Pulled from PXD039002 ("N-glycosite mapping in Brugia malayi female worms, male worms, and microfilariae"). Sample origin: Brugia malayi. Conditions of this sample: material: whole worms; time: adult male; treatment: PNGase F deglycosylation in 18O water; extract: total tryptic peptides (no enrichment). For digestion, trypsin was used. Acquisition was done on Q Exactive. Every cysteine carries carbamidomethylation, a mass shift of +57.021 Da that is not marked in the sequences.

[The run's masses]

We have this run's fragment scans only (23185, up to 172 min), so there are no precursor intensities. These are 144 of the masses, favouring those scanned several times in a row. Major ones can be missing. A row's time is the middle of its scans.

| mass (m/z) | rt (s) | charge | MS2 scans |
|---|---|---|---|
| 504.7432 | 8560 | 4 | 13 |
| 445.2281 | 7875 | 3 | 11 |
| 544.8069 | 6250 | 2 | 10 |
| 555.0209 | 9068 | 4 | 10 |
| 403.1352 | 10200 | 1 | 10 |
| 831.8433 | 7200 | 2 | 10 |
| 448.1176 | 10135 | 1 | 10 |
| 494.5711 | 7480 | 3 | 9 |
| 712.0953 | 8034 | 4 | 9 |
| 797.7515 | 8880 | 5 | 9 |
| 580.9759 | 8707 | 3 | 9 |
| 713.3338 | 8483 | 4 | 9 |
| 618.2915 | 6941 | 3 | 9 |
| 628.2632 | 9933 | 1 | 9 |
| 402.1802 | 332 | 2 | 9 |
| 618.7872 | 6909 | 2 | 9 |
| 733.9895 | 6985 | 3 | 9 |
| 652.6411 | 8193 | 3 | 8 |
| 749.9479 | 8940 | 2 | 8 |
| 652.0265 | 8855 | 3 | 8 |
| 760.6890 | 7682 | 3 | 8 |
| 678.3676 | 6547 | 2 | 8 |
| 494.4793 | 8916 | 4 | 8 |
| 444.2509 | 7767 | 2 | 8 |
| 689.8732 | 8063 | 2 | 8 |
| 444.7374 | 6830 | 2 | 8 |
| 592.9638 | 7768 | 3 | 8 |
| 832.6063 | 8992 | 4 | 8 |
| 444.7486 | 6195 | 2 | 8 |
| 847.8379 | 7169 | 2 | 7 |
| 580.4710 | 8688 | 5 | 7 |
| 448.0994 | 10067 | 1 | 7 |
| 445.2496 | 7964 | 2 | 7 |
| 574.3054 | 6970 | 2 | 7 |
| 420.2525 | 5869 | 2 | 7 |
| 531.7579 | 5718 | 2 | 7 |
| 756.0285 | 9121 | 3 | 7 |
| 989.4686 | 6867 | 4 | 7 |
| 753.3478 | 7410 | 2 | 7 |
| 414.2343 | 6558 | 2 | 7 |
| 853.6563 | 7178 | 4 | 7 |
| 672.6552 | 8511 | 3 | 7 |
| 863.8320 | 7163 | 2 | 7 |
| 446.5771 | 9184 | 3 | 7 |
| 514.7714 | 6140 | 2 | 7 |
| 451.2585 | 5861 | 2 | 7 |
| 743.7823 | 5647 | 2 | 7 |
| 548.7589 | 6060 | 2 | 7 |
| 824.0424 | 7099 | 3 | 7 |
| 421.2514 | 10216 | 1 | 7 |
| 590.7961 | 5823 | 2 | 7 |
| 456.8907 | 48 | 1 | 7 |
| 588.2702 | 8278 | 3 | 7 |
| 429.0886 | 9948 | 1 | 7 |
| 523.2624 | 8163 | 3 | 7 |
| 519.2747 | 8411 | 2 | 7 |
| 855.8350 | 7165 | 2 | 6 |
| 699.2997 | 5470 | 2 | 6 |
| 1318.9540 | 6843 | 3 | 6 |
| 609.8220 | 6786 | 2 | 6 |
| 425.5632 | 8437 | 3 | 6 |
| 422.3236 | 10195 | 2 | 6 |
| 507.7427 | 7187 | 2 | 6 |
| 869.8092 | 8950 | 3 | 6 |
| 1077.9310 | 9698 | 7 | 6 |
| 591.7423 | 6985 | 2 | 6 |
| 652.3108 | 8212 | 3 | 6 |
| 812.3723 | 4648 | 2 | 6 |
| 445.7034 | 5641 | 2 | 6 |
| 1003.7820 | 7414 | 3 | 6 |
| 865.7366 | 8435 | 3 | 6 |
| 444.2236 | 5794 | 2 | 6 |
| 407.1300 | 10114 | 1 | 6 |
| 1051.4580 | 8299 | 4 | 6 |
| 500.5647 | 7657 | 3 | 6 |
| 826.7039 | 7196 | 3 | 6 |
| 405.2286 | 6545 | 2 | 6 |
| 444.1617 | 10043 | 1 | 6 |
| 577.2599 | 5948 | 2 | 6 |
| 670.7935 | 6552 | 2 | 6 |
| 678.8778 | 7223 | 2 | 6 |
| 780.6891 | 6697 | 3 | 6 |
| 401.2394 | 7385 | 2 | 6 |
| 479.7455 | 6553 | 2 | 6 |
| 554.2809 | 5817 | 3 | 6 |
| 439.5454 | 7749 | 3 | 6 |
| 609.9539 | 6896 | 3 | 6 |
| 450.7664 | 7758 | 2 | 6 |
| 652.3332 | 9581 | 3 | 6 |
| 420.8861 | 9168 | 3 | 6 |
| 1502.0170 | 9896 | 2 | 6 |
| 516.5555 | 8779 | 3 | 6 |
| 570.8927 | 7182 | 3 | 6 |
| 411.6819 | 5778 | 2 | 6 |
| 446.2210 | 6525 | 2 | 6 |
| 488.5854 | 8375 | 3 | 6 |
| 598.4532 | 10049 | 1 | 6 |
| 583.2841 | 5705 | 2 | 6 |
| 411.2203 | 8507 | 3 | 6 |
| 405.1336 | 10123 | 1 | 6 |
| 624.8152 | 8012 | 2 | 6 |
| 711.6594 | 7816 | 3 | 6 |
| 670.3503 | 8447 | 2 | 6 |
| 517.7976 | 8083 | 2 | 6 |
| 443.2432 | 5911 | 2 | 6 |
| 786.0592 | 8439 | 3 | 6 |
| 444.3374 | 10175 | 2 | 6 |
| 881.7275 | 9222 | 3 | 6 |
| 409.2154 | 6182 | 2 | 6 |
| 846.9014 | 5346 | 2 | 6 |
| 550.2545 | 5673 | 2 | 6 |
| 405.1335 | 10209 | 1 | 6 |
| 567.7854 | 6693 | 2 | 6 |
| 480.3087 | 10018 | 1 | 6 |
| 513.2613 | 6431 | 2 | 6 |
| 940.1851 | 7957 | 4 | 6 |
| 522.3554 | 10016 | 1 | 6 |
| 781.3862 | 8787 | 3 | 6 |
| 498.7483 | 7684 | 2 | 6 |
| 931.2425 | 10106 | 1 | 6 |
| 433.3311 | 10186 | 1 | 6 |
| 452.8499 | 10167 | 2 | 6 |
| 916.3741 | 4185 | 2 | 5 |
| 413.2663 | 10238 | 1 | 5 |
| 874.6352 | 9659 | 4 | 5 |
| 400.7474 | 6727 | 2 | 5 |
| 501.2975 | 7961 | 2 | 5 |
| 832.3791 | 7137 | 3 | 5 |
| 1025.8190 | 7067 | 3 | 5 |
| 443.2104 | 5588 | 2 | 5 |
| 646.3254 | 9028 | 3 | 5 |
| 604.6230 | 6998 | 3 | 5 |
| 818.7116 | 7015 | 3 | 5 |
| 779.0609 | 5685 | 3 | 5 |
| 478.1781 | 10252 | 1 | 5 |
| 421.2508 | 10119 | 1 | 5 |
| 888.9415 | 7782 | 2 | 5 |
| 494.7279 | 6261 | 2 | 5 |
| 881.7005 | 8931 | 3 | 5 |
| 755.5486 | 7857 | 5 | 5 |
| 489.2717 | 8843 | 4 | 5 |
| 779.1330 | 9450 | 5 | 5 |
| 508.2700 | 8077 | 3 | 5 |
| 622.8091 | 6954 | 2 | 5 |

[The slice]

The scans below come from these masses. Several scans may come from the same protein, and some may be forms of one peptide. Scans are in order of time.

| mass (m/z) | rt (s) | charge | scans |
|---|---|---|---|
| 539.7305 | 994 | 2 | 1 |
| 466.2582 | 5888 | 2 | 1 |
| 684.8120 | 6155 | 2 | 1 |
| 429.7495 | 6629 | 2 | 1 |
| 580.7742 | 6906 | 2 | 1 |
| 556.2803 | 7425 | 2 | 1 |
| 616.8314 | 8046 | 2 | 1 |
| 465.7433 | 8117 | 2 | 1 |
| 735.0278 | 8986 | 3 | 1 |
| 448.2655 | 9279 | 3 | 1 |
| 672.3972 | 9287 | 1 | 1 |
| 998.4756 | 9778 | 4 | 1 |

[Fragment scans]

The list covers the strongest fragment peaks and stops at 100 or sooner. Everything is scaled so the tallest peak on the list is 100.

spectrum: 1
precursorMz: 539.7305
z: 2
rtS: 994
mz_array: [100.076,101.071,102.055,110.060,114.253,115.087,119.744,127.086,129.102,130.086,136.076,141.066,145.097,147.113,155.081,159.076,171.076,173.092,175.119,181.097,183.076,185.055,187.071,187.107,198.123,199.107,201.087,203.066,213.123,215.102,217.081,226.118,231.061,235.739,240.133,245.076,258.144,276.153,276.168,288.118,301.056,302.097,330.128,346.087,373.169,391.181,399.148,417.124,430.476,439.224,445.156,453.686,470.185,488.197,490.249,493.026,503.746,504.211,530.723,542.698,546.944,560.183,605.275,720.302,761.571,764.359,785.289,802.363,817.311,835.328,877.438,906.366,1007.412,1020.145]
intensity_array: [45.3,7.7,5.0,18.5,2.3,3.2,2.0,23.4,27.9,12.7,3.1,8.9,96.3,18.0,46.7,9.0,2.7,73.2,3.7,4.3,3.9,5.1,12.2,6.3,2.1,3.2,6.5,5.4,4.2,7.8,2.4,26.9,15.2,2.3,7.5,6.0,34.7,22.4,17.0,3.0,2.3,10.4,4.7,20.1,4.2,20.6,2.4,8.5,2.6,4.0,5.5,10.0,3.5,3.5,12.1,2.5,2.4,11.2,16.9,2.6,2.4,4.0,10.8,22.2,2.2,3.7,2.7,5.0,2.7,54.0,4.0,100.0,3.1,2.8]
Explained peaks: 102.055 is imm(E), 129.102 is y(1)-18, 130.086 is y(1)-17, 145.097 is a(2), 147.113 is y(1), 155.081 is b(2)-18, 159.076 is int. AD-28, 173.092 is b(2), 187.071 is int. AD, 187.107 is int. DV-28, 203.066 is int. DD-28, 215.102 is int. DV, 217.081 is int. DE-28, 226.118 is b(3)-18, 231.061 is int. DD, 245.076 is int. DE, 258.144 is y(2)-18, 276.153 is y(2), 288.118 is int. TAD, 302.097 is int. ADD, 330.128 is int. DDV, 346.087 is int. DDD, 373.169 is y(3)-18, 391.181 is y(3), 417.124 is int. ADDD, 445.156 is int. DDDV, 453.686 is y(8)(2+), 490.249 is y(4), 504.211 is y(9)(2+), 530.723 is parent-18(2+), 605.275 is y(5), 720.302 is y(6), 785.289 is b(8)-18, 817.311 is y(7)-18, 835.328 is y(7), 906.366 is y(8), 1007.412 is y(9)
Match: ATADDDVDEK
Match confidence: 99%

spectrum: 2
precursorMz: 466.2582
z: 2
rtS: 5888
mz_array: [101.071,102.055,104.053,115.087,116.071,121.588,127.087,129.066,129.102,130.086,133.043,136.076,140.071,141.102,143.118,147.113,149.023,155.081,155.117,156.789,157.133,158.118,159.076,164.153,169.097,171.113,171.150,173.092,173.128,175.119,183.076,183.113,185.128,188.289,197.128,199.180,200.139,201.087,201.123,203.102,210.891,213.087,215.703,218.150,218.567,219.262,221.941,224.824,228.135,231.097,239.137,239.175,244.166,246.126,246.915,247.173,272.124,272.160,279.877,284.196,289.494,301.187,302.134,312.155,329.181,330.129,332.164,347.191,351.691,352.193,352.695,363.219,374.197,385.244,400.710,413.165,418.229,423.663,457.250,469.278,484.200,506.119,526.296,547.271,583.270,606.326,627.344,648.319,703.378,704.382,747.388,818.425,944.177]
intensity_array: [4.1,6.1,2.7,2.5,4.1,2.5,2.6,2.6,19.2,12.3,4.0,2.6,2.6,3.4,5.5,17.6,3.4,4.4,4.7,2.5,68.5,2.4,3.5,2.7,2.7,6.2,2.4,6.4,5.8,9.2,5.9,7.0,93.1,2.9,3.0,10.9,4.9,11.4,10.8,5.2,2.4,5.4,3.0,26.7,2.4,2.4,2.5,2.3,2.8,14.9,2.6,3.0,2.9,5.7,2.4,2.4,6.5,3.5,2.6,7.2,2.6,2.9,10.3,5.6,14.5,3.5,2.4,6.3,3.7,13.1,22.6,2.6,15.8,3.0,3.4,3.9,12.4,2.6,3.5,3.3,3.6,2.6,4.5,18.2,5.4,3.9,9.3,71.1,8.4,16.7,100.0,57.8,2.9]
Explained peaks: 102.055 is imm(E), 129.102 is y(1)-18, 130.086 is y(1)-17, 143.118 is int. AV-28, 147.113 is y(1), 157.133 is a(2), 171.113 is int. AV, 173.092 is int. EA-28, 183.076 is int. EA-18, 185.128 is b(2), 200.139 is y(2)-18, 201.087 is int. EA, 201.123 is y(2)-17, 203.102 is int. TE-28, 213.087 is int. TE-18, 218.150 is y(2), 231.097 is int. TE, 272.124 is int. AEA, 272.160 is int. AVT, 284.196 is b(3), 302.134 is int. TEA, 329.181 is y(3)-18, 330.129 is int. EAE, 347.191 is y(3), 374.197 is y(7)(2+), 385.244 is b(4), 400.710 is y(8)-18(2+), 418.229 is y(4), 457.250 is parent-18(2+), 547.271 is y(5), 648.319 is y(6), 747.388 is y(7), 818.425 is y(8)
Match: IAVTEAEAK
Match confidence: 99%

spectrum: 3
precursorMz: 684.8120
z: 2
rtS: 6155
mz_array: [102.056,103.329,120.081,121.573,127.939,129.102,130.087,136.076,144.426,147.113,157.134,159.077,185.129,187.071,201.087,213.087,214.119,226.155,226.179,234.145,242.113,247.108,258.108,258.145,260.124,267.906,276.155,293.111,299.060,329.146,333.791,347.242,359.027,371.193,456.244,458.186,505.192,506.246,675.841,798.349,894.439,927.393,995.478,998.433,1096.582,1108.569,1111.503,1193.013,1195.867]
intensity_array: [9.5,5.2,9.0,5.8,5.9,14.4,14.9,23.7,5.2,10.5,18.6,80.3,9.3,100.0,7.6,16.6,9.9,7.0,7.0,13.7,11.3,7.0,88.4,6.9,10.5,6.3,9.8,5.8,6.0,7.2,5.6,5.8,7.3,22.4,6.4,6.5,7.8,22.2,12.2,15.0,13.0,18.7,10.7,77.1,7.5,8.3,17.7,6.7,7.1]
Explained peaks: 102.056 is imm(E), 129.102 is y(1)-18, 130.087 is y(1)-17, 136.076 is imm(Y), 147.113 is y(1), 157.134 is int. AI-28, 159.077 is a(2), 185.129 is int. AI, 187.071 is b(2), 201.087 is int. AE, 258.108 is b(3), 258.145 is y(2)-18, 276.155 is y(2), 293.111 is int. EY, 371.193 is b(4), 506.246 is y(4), 798.349 is y(6), 927.393 is y(7), 998.433 is y(8)
Match: DAAIAEYETEEK
Match confidence: 99%

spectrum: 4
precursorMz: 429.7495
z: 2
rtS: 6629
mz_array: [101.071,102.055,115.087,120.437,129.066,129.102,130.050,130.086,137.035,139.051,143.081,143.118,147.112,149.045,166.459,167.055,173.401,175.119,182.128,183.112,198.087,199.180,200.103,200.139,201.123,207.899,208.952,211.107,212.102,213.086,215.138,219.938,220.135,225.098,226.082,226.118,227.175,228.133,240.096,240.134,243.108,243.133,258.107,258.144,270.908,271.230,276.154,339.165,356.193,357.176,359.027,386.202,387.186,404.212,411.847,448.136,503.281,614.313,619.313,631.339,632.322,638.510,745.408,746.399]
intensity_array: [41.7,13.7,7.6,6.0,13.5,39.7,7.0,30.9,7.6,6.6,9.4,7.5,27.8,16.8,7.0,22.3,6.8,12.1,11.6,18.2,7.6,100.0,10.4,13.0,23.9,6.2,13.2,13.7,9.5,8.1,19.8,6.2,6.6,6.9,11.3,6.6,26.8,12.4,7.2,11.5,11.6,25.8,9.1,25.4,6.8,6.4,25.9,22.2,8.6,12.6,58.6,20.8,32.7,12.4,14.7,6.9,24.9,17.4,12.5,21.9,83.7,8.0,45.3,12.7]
Explained peaks: 101.071 is imm(Q), 102.055 is imm(E), 129.102 is y(1)-18, 130.086 is y(1)-17, 147.112 is y(1), 199.180 is a(2), 200.139 is int. VQ-28, 215.138 is int. LE-28, 227.175 is b(2), 228.133 is int. VQ, 240.096 is int. QE-18, 243.133 is int. LE, 258.107 is int. QE, 258.144 is y(2)-18, 276.154 is y(2), 339.165 is int. EVQ-18, 357.176 is int. EVQ, 386.202 is y(3)-18, 387.186 is y(3)-17, 404.212 is y(3), 503.281 is y(4), 614.313 is y(5)-18, 632.322 is y(5), 745.408 is y(6)
Match: ILEVQEK
Match confidence: 98%

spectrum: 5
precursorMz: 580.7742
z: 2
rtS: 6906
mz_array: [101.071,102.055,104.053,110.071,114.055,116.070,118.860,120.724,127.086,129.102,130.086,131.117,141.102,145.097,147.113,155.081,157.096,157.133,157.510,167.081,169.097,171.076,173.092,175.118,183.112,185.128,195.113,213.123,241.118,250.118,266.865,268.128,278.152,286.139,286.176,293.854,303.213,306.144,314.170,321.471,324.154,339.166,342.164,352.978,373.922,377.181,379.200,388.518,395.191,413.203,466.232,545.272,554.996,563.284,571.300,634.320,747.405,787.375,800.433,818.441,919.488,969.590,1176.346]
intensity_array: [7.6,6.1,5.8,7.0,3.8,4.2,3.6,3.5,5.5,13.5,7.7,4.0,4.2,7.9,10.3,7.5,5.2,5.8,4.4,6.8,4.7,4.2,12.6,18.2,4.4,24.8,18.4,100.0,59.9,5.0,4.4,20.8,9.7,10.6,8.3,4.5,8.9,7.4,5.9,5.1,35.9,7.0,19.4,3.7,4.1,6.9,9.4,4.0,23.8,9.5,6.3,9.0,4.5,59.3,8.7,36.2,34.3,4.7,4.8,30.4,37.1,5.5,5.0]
Explained peaks: -
Match: no confident match

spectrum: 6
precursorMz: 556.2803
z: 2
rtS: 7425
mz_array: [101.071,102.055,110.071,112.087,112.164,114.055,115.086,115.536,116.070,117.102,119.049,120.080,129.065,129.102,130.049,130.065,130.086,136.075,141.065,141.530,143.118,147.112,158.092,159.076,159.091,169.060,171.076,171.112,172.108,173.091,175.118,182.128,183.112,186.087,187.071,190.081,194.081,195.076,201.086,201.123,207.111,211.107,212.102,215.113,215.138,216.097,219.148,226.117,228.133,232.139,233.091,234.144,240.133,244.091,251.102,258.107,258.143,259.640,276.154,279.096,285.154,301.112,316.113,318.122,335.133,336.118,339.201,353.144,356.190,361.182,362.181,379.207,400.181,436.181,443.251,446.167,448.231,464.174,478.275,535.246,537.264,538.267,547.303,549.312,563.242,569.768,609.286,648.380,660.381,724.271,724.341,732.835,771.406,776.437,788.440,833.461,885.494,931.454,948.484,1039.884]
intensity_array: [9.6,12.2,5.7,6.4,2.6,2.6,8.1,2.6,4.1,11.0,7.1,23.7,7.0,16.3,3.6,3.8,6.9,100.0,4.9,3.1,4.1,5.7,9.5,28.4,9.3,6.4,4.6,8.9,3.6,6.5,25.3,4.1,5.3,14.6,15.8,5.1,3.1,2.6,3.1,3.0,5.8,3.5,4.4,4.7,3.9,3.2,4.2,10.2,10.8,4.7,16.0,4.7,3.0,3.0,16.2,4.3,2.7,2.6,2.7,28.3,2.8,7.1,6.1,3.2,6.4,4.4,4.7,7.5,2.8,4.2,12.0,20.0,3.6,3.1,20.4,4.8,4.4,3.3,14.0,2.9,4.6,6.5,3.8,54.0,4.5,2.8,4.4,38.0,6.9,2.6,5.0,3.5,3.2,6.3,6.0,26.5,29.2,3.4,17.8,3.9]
Explained peaks: 101.071 is imm(Q), 112.087 is imm(R-17), 120.080 is imm(F), 136.075 is imm(Y), 143.118 is int. VA-28, 158.092 is y(1)-17, 171.112 is int. VA, 175.118 is y(1), 186.087 is int. GQ, 215.113 is y(2)-17, 228.133 is int. QV, 232.139 is y(2), 251.102 is a(2), 279.096 is b(2), 285.154 is int. GQV, 301.112 is int. DGQ, 336.118 is b(3), 356.190 is int. GQVA, 362.181 is y(3)-17, 379.207 is y(3), 400.181 is int. DGQV, 436.181 is a(4), 446.167 is b(4)-18, 464.174 is b(4), 478.275 is y(4), 535.246 is a(5), 549.312 is y(5), 563.242 is b(5), 648.380 is y(6), 776.437 is y(7), 833.461 is y(8), 931.454 is y(9)-17, 948.484 is y(9)
Match: YDGQVAVFGR
Match confidence: 99%

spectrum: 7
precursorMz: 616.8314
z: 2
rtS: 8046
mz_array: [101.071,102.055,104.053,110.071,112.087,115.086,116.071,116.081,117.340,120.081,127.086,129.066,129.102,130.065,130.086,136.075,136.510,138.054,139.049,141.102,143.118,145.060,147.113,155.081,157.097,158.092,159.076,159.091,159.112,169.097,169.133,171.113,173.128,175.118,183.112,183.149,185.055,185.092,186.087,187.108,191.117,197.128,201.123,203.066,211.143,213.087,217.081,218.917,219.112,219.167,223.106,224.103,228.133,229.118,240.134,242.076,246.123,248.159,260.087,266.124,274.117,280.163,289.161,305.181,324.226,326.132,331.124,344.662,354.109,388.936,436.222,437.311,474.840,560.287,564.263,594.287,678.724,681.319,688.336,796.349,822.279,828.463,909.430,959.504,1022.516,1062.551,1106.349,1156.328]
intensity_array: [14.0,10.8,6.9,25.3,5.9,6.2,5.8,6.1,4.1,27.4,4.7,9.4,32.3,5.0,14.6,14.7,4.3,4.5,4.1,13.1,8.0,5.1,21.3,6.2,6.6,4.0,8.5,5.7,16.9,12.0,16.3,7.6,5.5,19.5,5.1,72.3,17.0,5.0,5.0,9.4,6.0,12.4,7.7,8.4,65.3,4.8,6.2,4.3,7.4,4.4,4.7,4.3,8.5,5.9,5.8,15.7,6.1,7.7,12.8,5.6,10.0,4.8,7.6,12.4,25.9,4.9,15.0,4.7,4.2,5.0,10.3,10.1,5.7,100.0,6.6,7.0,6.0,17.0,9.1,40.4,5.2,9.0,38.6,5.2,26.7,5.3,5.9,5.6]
Explained peaks: 104.053 is imm(M), 129.102 is y(1)-18, 130.086 is y(1)-17, 145.060 is int. SG, 147.113 is y(1), 159.076 is int. GT, 183.149 is a(2), 185.055 is int. DS-18, 201.123 is int. LD-28, 203.066 is int. DS, 211.143 is b(2), 229.118 is int. LD, 242.076 is int. DSG-18, 248.159 is y(2), 260.087 is int. DSG, 305.181 is y(3), 324.226 is b(3), 436.222 is y(4), 437.311 is b(4), 560.287 is y(11)(2+), 594.287 is y(6), 681.319 is y(7), 796.349 is y(8), 909.430 is y(9), 1022.516 is y(10)
Match: LPLLDSGTMGTK
Match confidence: 99%

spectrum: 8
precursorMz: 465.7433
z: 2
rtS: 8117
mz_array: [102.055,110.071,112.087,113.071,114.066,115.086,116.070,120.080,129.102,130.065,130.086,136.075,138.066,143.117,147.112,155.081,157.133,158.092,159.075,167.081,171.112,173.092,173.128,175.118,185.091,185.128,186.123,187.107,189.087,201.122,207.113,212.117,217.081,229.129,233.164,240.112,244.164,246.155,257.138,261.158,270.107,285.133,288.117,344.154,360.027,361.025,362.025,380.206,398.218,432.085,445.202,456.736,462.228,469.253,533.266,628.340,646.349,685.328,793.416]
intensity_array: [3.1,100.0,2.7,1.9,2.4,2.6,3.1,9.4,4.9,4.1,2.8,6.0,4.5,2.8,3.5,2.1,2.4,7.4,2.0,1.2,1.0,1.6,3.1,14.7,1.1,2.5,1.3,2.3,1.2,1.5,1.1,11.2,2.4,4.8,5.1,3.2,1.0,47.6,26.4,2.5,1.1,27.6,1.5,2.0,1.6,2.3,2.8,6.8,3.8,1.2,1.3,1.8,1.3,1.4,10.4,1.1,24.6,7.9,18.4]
Explained peaks: 110.071 is imm(H), 112.087 is imm(R-17), 120.080 is imm(F), 155.081 is int. AT-18, 157.133 is int. IA-28, 158.092 is y(1)-17, 173.092 is int. AT, 175.118 is y(1), 185.128 is int. IA, 189.087 is int. TD-28, 217.081 is int. TD, 229.129 is y(2)-17, 233.164 is int. FI-28, 246.155 is y(2), 257.138 is a(2), 261.158 is int. FI, 270.107 is int. ATD-18, 285.133 is b(2), 288.117 is int. ATD, 344.154 is y(3)-17, 380.206 is b(3)-18, 398.218 is b(3), 445.202 is y(4)-17, 456.736 is parent-18(2+), 462.228 is y(4), 469.253 is b(4), 533.266 is y(5), 628.340 is y(6)-18, 646.349 is y(6), 685.328 is b(6), 793.416 is y(7)
Match: HFIATDAR
Match confidence: 99%

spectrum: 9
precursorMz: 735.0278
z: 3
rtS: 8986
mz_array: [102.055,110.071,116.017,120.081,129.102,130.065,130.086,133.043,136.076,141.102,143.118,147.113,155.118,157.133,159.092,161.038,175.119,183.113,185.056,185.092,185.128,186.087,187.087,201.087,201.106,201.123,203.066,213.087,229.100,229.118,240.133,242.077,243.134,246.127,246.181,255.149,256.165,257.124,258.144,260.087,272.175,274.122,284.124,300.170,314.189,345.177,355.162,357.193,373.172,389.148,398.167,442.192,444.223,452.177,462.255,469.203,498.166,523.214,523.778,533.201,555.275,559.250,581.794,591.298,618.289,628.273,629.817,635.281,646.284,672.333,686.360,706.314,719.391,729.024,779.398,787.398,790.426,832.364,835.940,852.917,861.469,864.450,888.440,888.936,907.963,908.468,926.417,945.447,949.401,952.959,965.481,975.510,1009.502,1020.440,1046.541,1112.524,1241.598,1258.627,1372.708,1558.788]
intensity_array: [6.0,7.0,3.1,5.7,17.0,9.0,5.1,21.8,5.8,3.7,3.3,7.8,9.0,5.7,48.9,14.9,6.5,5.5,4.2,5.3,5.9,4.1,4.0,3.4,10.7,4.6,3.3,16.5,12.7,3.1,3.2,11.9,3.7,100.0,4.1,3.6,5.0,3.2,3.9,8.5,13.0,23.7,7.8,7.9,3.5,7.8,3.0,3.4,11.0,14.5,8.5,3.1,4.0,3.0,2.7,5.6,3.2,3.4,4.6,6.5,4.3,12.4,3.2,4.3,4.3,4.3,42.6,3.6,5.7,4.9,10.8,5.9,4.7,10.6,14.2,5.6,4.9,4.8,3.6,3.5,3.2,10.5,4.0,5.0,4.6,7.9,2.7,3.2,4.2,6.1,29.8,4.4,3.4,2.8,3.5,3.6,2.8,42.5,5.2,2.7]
Explained peaks: 102.055 is imm(E), 129.102 is y(1)-18, 130.086 is y(1)-17, 133.043 is a(1), 147.113 is y(1), 159.092 is imm(W), 185.056 is int. DS-18, 185.092 is int. PD-28, 186.087 is int. AN, 201.123 is int. ID-28, 203.066 is int. DS, 213.087 is int. PD, 229.118 is int. ID, 240.133 is int. KE-18, 242.077 is int. DSG-18, 246.127 is a(2), 246.181 is y(2), 257.124 is int. ANA, 258.144 is int. KE, 260.087 is int. DSG, 272.175 is int. LW-28, 274.122 is b(2), 284.124 is int. PDA, 300.170 is int. LW, 357.193 is int. GLW, 373.172 is int. IDSG, 389.148 is b(3), 398.167 is int. PDAN, 444.223 is int. SGLW, 462.255 is y(4), 469.203 is int. PDANA, 523.778 is y(10)(2+), 533.201 is b(5), 591.298 is y(5), 618.289 is a(6), 628.273 is b(6)-18, 629.817 is y(12)(2+), 646.284 is b(6), 686.360 is y(13)(2+), 719.391 is y(6), 729.024 is parent-18(3+), 779.398 is y(14)(2+), 790.426 is y(7), 832.364 is b(7), 835.940 is y(15)(2+), 861.469 is y(8), 864.450 is y(16)(2+), 907.963 is y(17)(2+), 908.468 is y(17)(2+)+i, 945.447 is b(8), 965.481 is y(18)(2+), 975.510 is y(9), 1046.541 is y(10), 1241.598 is y(12)-17, 1258.627 is y(12)
Match: CIDSGLWIPDANAAKEESVK
Match confidence: 99%

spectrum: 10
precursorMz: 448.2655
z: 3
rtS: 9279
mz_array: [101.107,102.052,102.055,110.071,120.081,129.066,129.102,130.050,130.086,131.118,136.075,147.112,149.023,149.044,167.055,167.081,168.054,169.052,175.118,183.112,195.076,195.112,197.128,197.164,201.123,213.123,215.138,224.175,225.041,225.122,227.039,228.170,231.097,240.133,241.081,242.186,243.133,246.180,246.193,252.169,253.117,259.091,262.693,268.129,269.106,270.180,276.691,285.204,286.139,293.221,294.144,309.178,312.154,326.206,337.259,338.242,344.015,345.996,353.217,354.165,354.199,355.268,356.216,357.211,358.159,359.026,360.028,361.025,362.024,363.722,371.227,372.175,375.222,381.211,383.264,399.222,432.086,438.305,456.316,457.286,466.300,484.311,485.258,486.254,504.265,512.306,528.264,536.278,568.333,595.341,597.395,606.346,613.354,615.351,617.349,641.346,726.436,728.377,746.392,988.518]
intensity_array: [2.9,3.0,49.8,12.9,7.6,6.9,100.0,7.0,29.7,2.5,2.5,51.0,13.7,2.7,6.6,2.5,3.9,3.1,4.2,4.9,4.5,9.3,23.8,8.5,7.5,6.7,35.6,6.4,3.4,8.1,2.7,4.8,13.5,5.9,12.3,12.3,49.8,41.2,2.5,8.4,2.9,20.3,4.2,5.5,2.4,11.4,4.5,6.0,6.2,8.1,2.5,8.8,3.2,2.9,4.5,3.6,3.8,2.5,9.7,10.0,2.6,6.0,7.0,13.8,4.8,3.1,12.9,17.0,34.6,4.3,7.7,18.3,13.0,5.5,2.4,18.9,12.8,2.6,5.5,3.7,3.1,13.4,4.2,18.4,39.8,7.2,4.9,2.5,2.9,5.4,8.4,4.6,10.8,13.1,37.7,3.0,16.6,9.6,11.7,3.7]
Explained peaks: 101.107 is imm(K), 102.055 is imm(E), 129.102 is y(1)-18, 130.086 is y(1)-17, 147.112 is y(1), 224.175 is b(2)-18, 228.170 is y(2)-18, 242.186 is b(2), 246.180 is y(2), 309.178 is y(5)(2+), 337.259 is b(3)-18, 338.242 is b(3)-17, 353.217 is int. KLE-18, 354.165 is int. ELE-18, 355.268 is b(3), 356.216 is int. LEL, 357.211 is y(3)-18, 358.159 is int. EEV, 363.722 is b(6)(2+), 371.227 is int. KLE, 372.175 is int. ELE, 375.222 is y(3), 456.316 is a(4), 466.300 is b(4)-18, 484.311 is b(4), 485.258 is int. LELE, 486.254 is y(4)-18, 504.265 is y(4), 597.395 is b(5), 606.346 is y(10)-18(2+), 615.351 is y(10)(2+), 617.349 is y(5), 726.436 is b(6), 728.377 is y(6)-18, 746.392 is y(6), 988.518 is y(8)
Match: IKLELEIEEVK
Match confidence: 99%

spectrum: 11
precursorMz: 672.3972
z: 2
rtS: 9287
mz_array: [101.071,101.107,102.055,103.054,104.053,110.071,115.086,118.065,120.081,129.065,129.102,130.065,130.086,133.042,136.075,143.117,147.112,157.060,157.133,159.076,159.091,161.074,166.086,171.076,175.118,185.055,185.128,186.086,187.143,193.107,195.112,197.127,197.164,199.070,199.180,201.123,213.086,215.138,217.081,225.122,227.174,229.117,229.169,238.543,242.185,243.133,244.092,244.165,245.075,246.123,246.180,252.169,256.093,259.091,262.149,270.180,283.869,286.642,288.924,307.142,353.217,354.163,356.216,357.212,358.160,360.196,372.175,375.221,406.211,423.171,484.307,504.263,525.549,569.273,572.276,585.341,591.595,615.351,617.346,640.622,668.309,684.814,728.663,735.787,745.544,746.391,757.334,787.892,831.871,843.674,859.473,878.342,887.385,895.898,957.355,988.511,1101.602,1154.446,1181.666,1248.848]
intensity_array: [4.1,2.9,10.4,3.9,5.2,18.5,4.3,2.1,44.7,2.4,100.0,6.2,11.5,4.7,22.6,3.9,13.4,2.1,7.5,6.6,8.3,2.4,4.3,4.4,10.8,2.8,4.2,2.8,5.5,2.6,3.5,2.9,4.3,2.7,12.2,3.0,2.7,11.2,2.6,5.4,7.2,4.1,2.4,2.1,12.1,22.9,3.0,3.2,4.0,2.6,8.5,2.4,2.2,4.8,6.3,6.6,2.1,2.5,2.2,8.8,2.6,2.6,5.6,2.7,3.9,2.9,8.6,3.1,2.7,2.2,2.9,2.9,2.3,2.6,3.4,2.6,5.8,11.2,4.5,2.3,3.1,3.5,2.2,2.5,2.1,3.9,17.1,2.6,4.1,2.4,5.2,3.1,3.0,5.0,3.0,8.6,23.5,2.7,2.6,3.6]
Explained peaks: 101.107 is imm(K), 102.055 is imm(E), 129.102 is y(1)-18, 130.086 is y(1)-17, 147.112 is y(1), 242.185 is b(2), 246.180 is y(2), 357.212 is y(3)-18, 375.221 is y(3), 484.307 is b(4), 504.263 is y(4), 615.351 is y(10)(2+), 617.346 is y(5), 746.391 is y(6), 859.473 is y(7), 988.511 is y(8), 1101.602 is y(9)
Match: IKLELEIEEVK isolated at M+1
Match confidence: 99%

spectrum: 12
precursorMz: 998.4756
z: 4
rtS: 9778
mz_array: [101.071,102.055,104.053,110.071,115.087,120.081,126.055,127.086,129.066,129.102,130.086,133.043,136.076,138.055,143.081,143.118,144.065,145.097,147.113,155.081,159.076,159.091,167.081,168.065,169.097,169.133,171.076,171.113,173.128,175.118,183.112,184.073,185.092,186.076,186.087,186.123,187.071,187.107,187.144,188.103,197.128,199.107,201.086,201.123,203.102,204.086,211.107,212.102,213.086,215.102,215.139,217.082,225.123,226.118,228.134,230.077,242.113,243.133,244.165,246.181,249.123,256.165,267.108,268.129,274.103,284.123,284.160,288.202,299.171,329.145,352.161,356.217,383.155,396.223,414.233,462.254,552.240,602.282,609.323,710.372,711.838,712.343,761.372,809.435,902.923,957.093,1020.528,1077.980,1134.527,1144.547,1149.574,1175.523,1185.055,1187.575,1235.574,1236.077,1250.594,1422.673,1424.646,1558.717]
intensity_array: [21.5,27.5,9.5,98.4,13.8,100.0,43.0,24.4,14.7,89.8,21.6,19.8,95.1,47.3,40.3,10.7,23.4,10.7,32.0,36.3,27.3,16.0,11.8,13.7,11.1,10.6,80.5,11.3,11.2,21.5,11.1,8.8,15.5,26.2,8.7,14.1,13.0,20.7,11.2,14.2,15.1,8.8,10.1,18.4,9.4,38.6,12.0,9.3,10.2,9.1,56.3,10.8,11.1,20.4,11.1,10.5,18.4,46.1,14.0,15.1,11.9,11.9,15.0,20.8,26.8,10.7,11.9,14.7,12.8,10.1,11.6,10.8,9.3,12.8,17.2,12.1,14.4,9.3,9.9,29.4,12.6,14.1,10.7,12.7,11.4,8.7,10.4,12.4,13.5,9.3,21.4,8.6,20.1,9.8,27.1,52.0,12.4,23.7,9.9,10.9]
Explained peaks: 102.055 is a(1), 104.053 is imm(M), 110.071 is imm(H), 120.081 is imm(F), 129.102 is y(1)-18, 130.086 is y(1)-17, 136.076 is imm(Y), 147.113 is y(1), 215.139 is a(2), 225.123 is b(2)-18, 243.133 is b(2), 246.181 is y(2), 274.103 is int. TGD, 329.145 is int. DNV, 352.161 is int. HVD, 356.217 is b(3), 396.223 is y(7)-18(2+), 462.254 is y(4), 609.323 is y(5), 710.372 is y(6), 711.838 is b(13)(2+), 712.343 is b(13)(2+)+i, 761.372 is b(14)(2+), 809.435 is y(7), 1020.528 is b(9), 1077.980 is y(19)(2+), 1134.527 is y(20)(2+), 1144.547 is y(10), 1149.574 is b(10), 1185.055 is y(21)(2+), 1235.574 is y(22)(2+), 1236.077 is y(22)(2+)+i, 1422.673 is b(13), 1558.717 is y(14)
Match: ELLIEHVDAETGDVTTLDNVMHGLEDGDYVTFSEVK
Match confidence: 90%

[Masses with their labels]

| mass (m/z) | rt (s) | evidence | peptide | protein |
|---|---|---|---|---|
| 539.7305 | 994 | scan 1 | ATADDDVDEK | Bma-uba-1 |
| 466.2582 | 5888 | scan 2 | IAVTEAEAK | Bma-uba-1 |
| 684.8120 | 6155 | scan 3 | DAAIAEYETEEK | Bma-cdc-37 |
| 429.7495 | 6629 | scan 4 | ILEVQEK | Bma-cdc-37 |
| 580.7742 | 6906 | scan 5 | not assigned | - |
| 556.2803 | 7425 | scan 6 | YDGQVAVFGR | Bma-uba-1 |
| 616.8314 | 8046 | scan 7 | LPLLDSGTMGTK | Bma-uba-1 |
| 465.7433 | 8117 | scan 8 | HFIATDAR | Bma-uba-1 |
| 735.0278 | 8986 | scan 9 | CIDSGLWIPDANAAKEESVK | Bma-cdc-37 |
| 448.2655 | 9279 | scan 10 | IKLELEIEEVK | Bma-cdc-37 |
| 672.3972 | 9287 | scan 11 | IKLELEIEEVK isolated at M+1 | Bma-cdc-37 |
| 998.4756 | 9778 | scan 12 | ELLIEHVDAETGDVTTLDNVMHGLEDGDYVTFSEVK | Bma-uba-1 |

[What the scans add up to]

- Scans 1, 2, 6, 7, 8 and 12: 6 peptides of E1 ubiquitin-activating enzyme (Bma-uba-1, A0A1I9G3P0). These scans cover residues 209-216, 242-277, 470-479, 612-623, 827-835 and 840-849 of its 1081 residues.
- Scans 3, 4, 9, 10 and 11: 4 peptides of Hsp90 chaperone protein kinase-targeting subunit (Bma-cdc-37, A0A0I9N9Q3). These scans cover residues 90-96, 108-118, 303-314 and 369-388 of its 390 residues.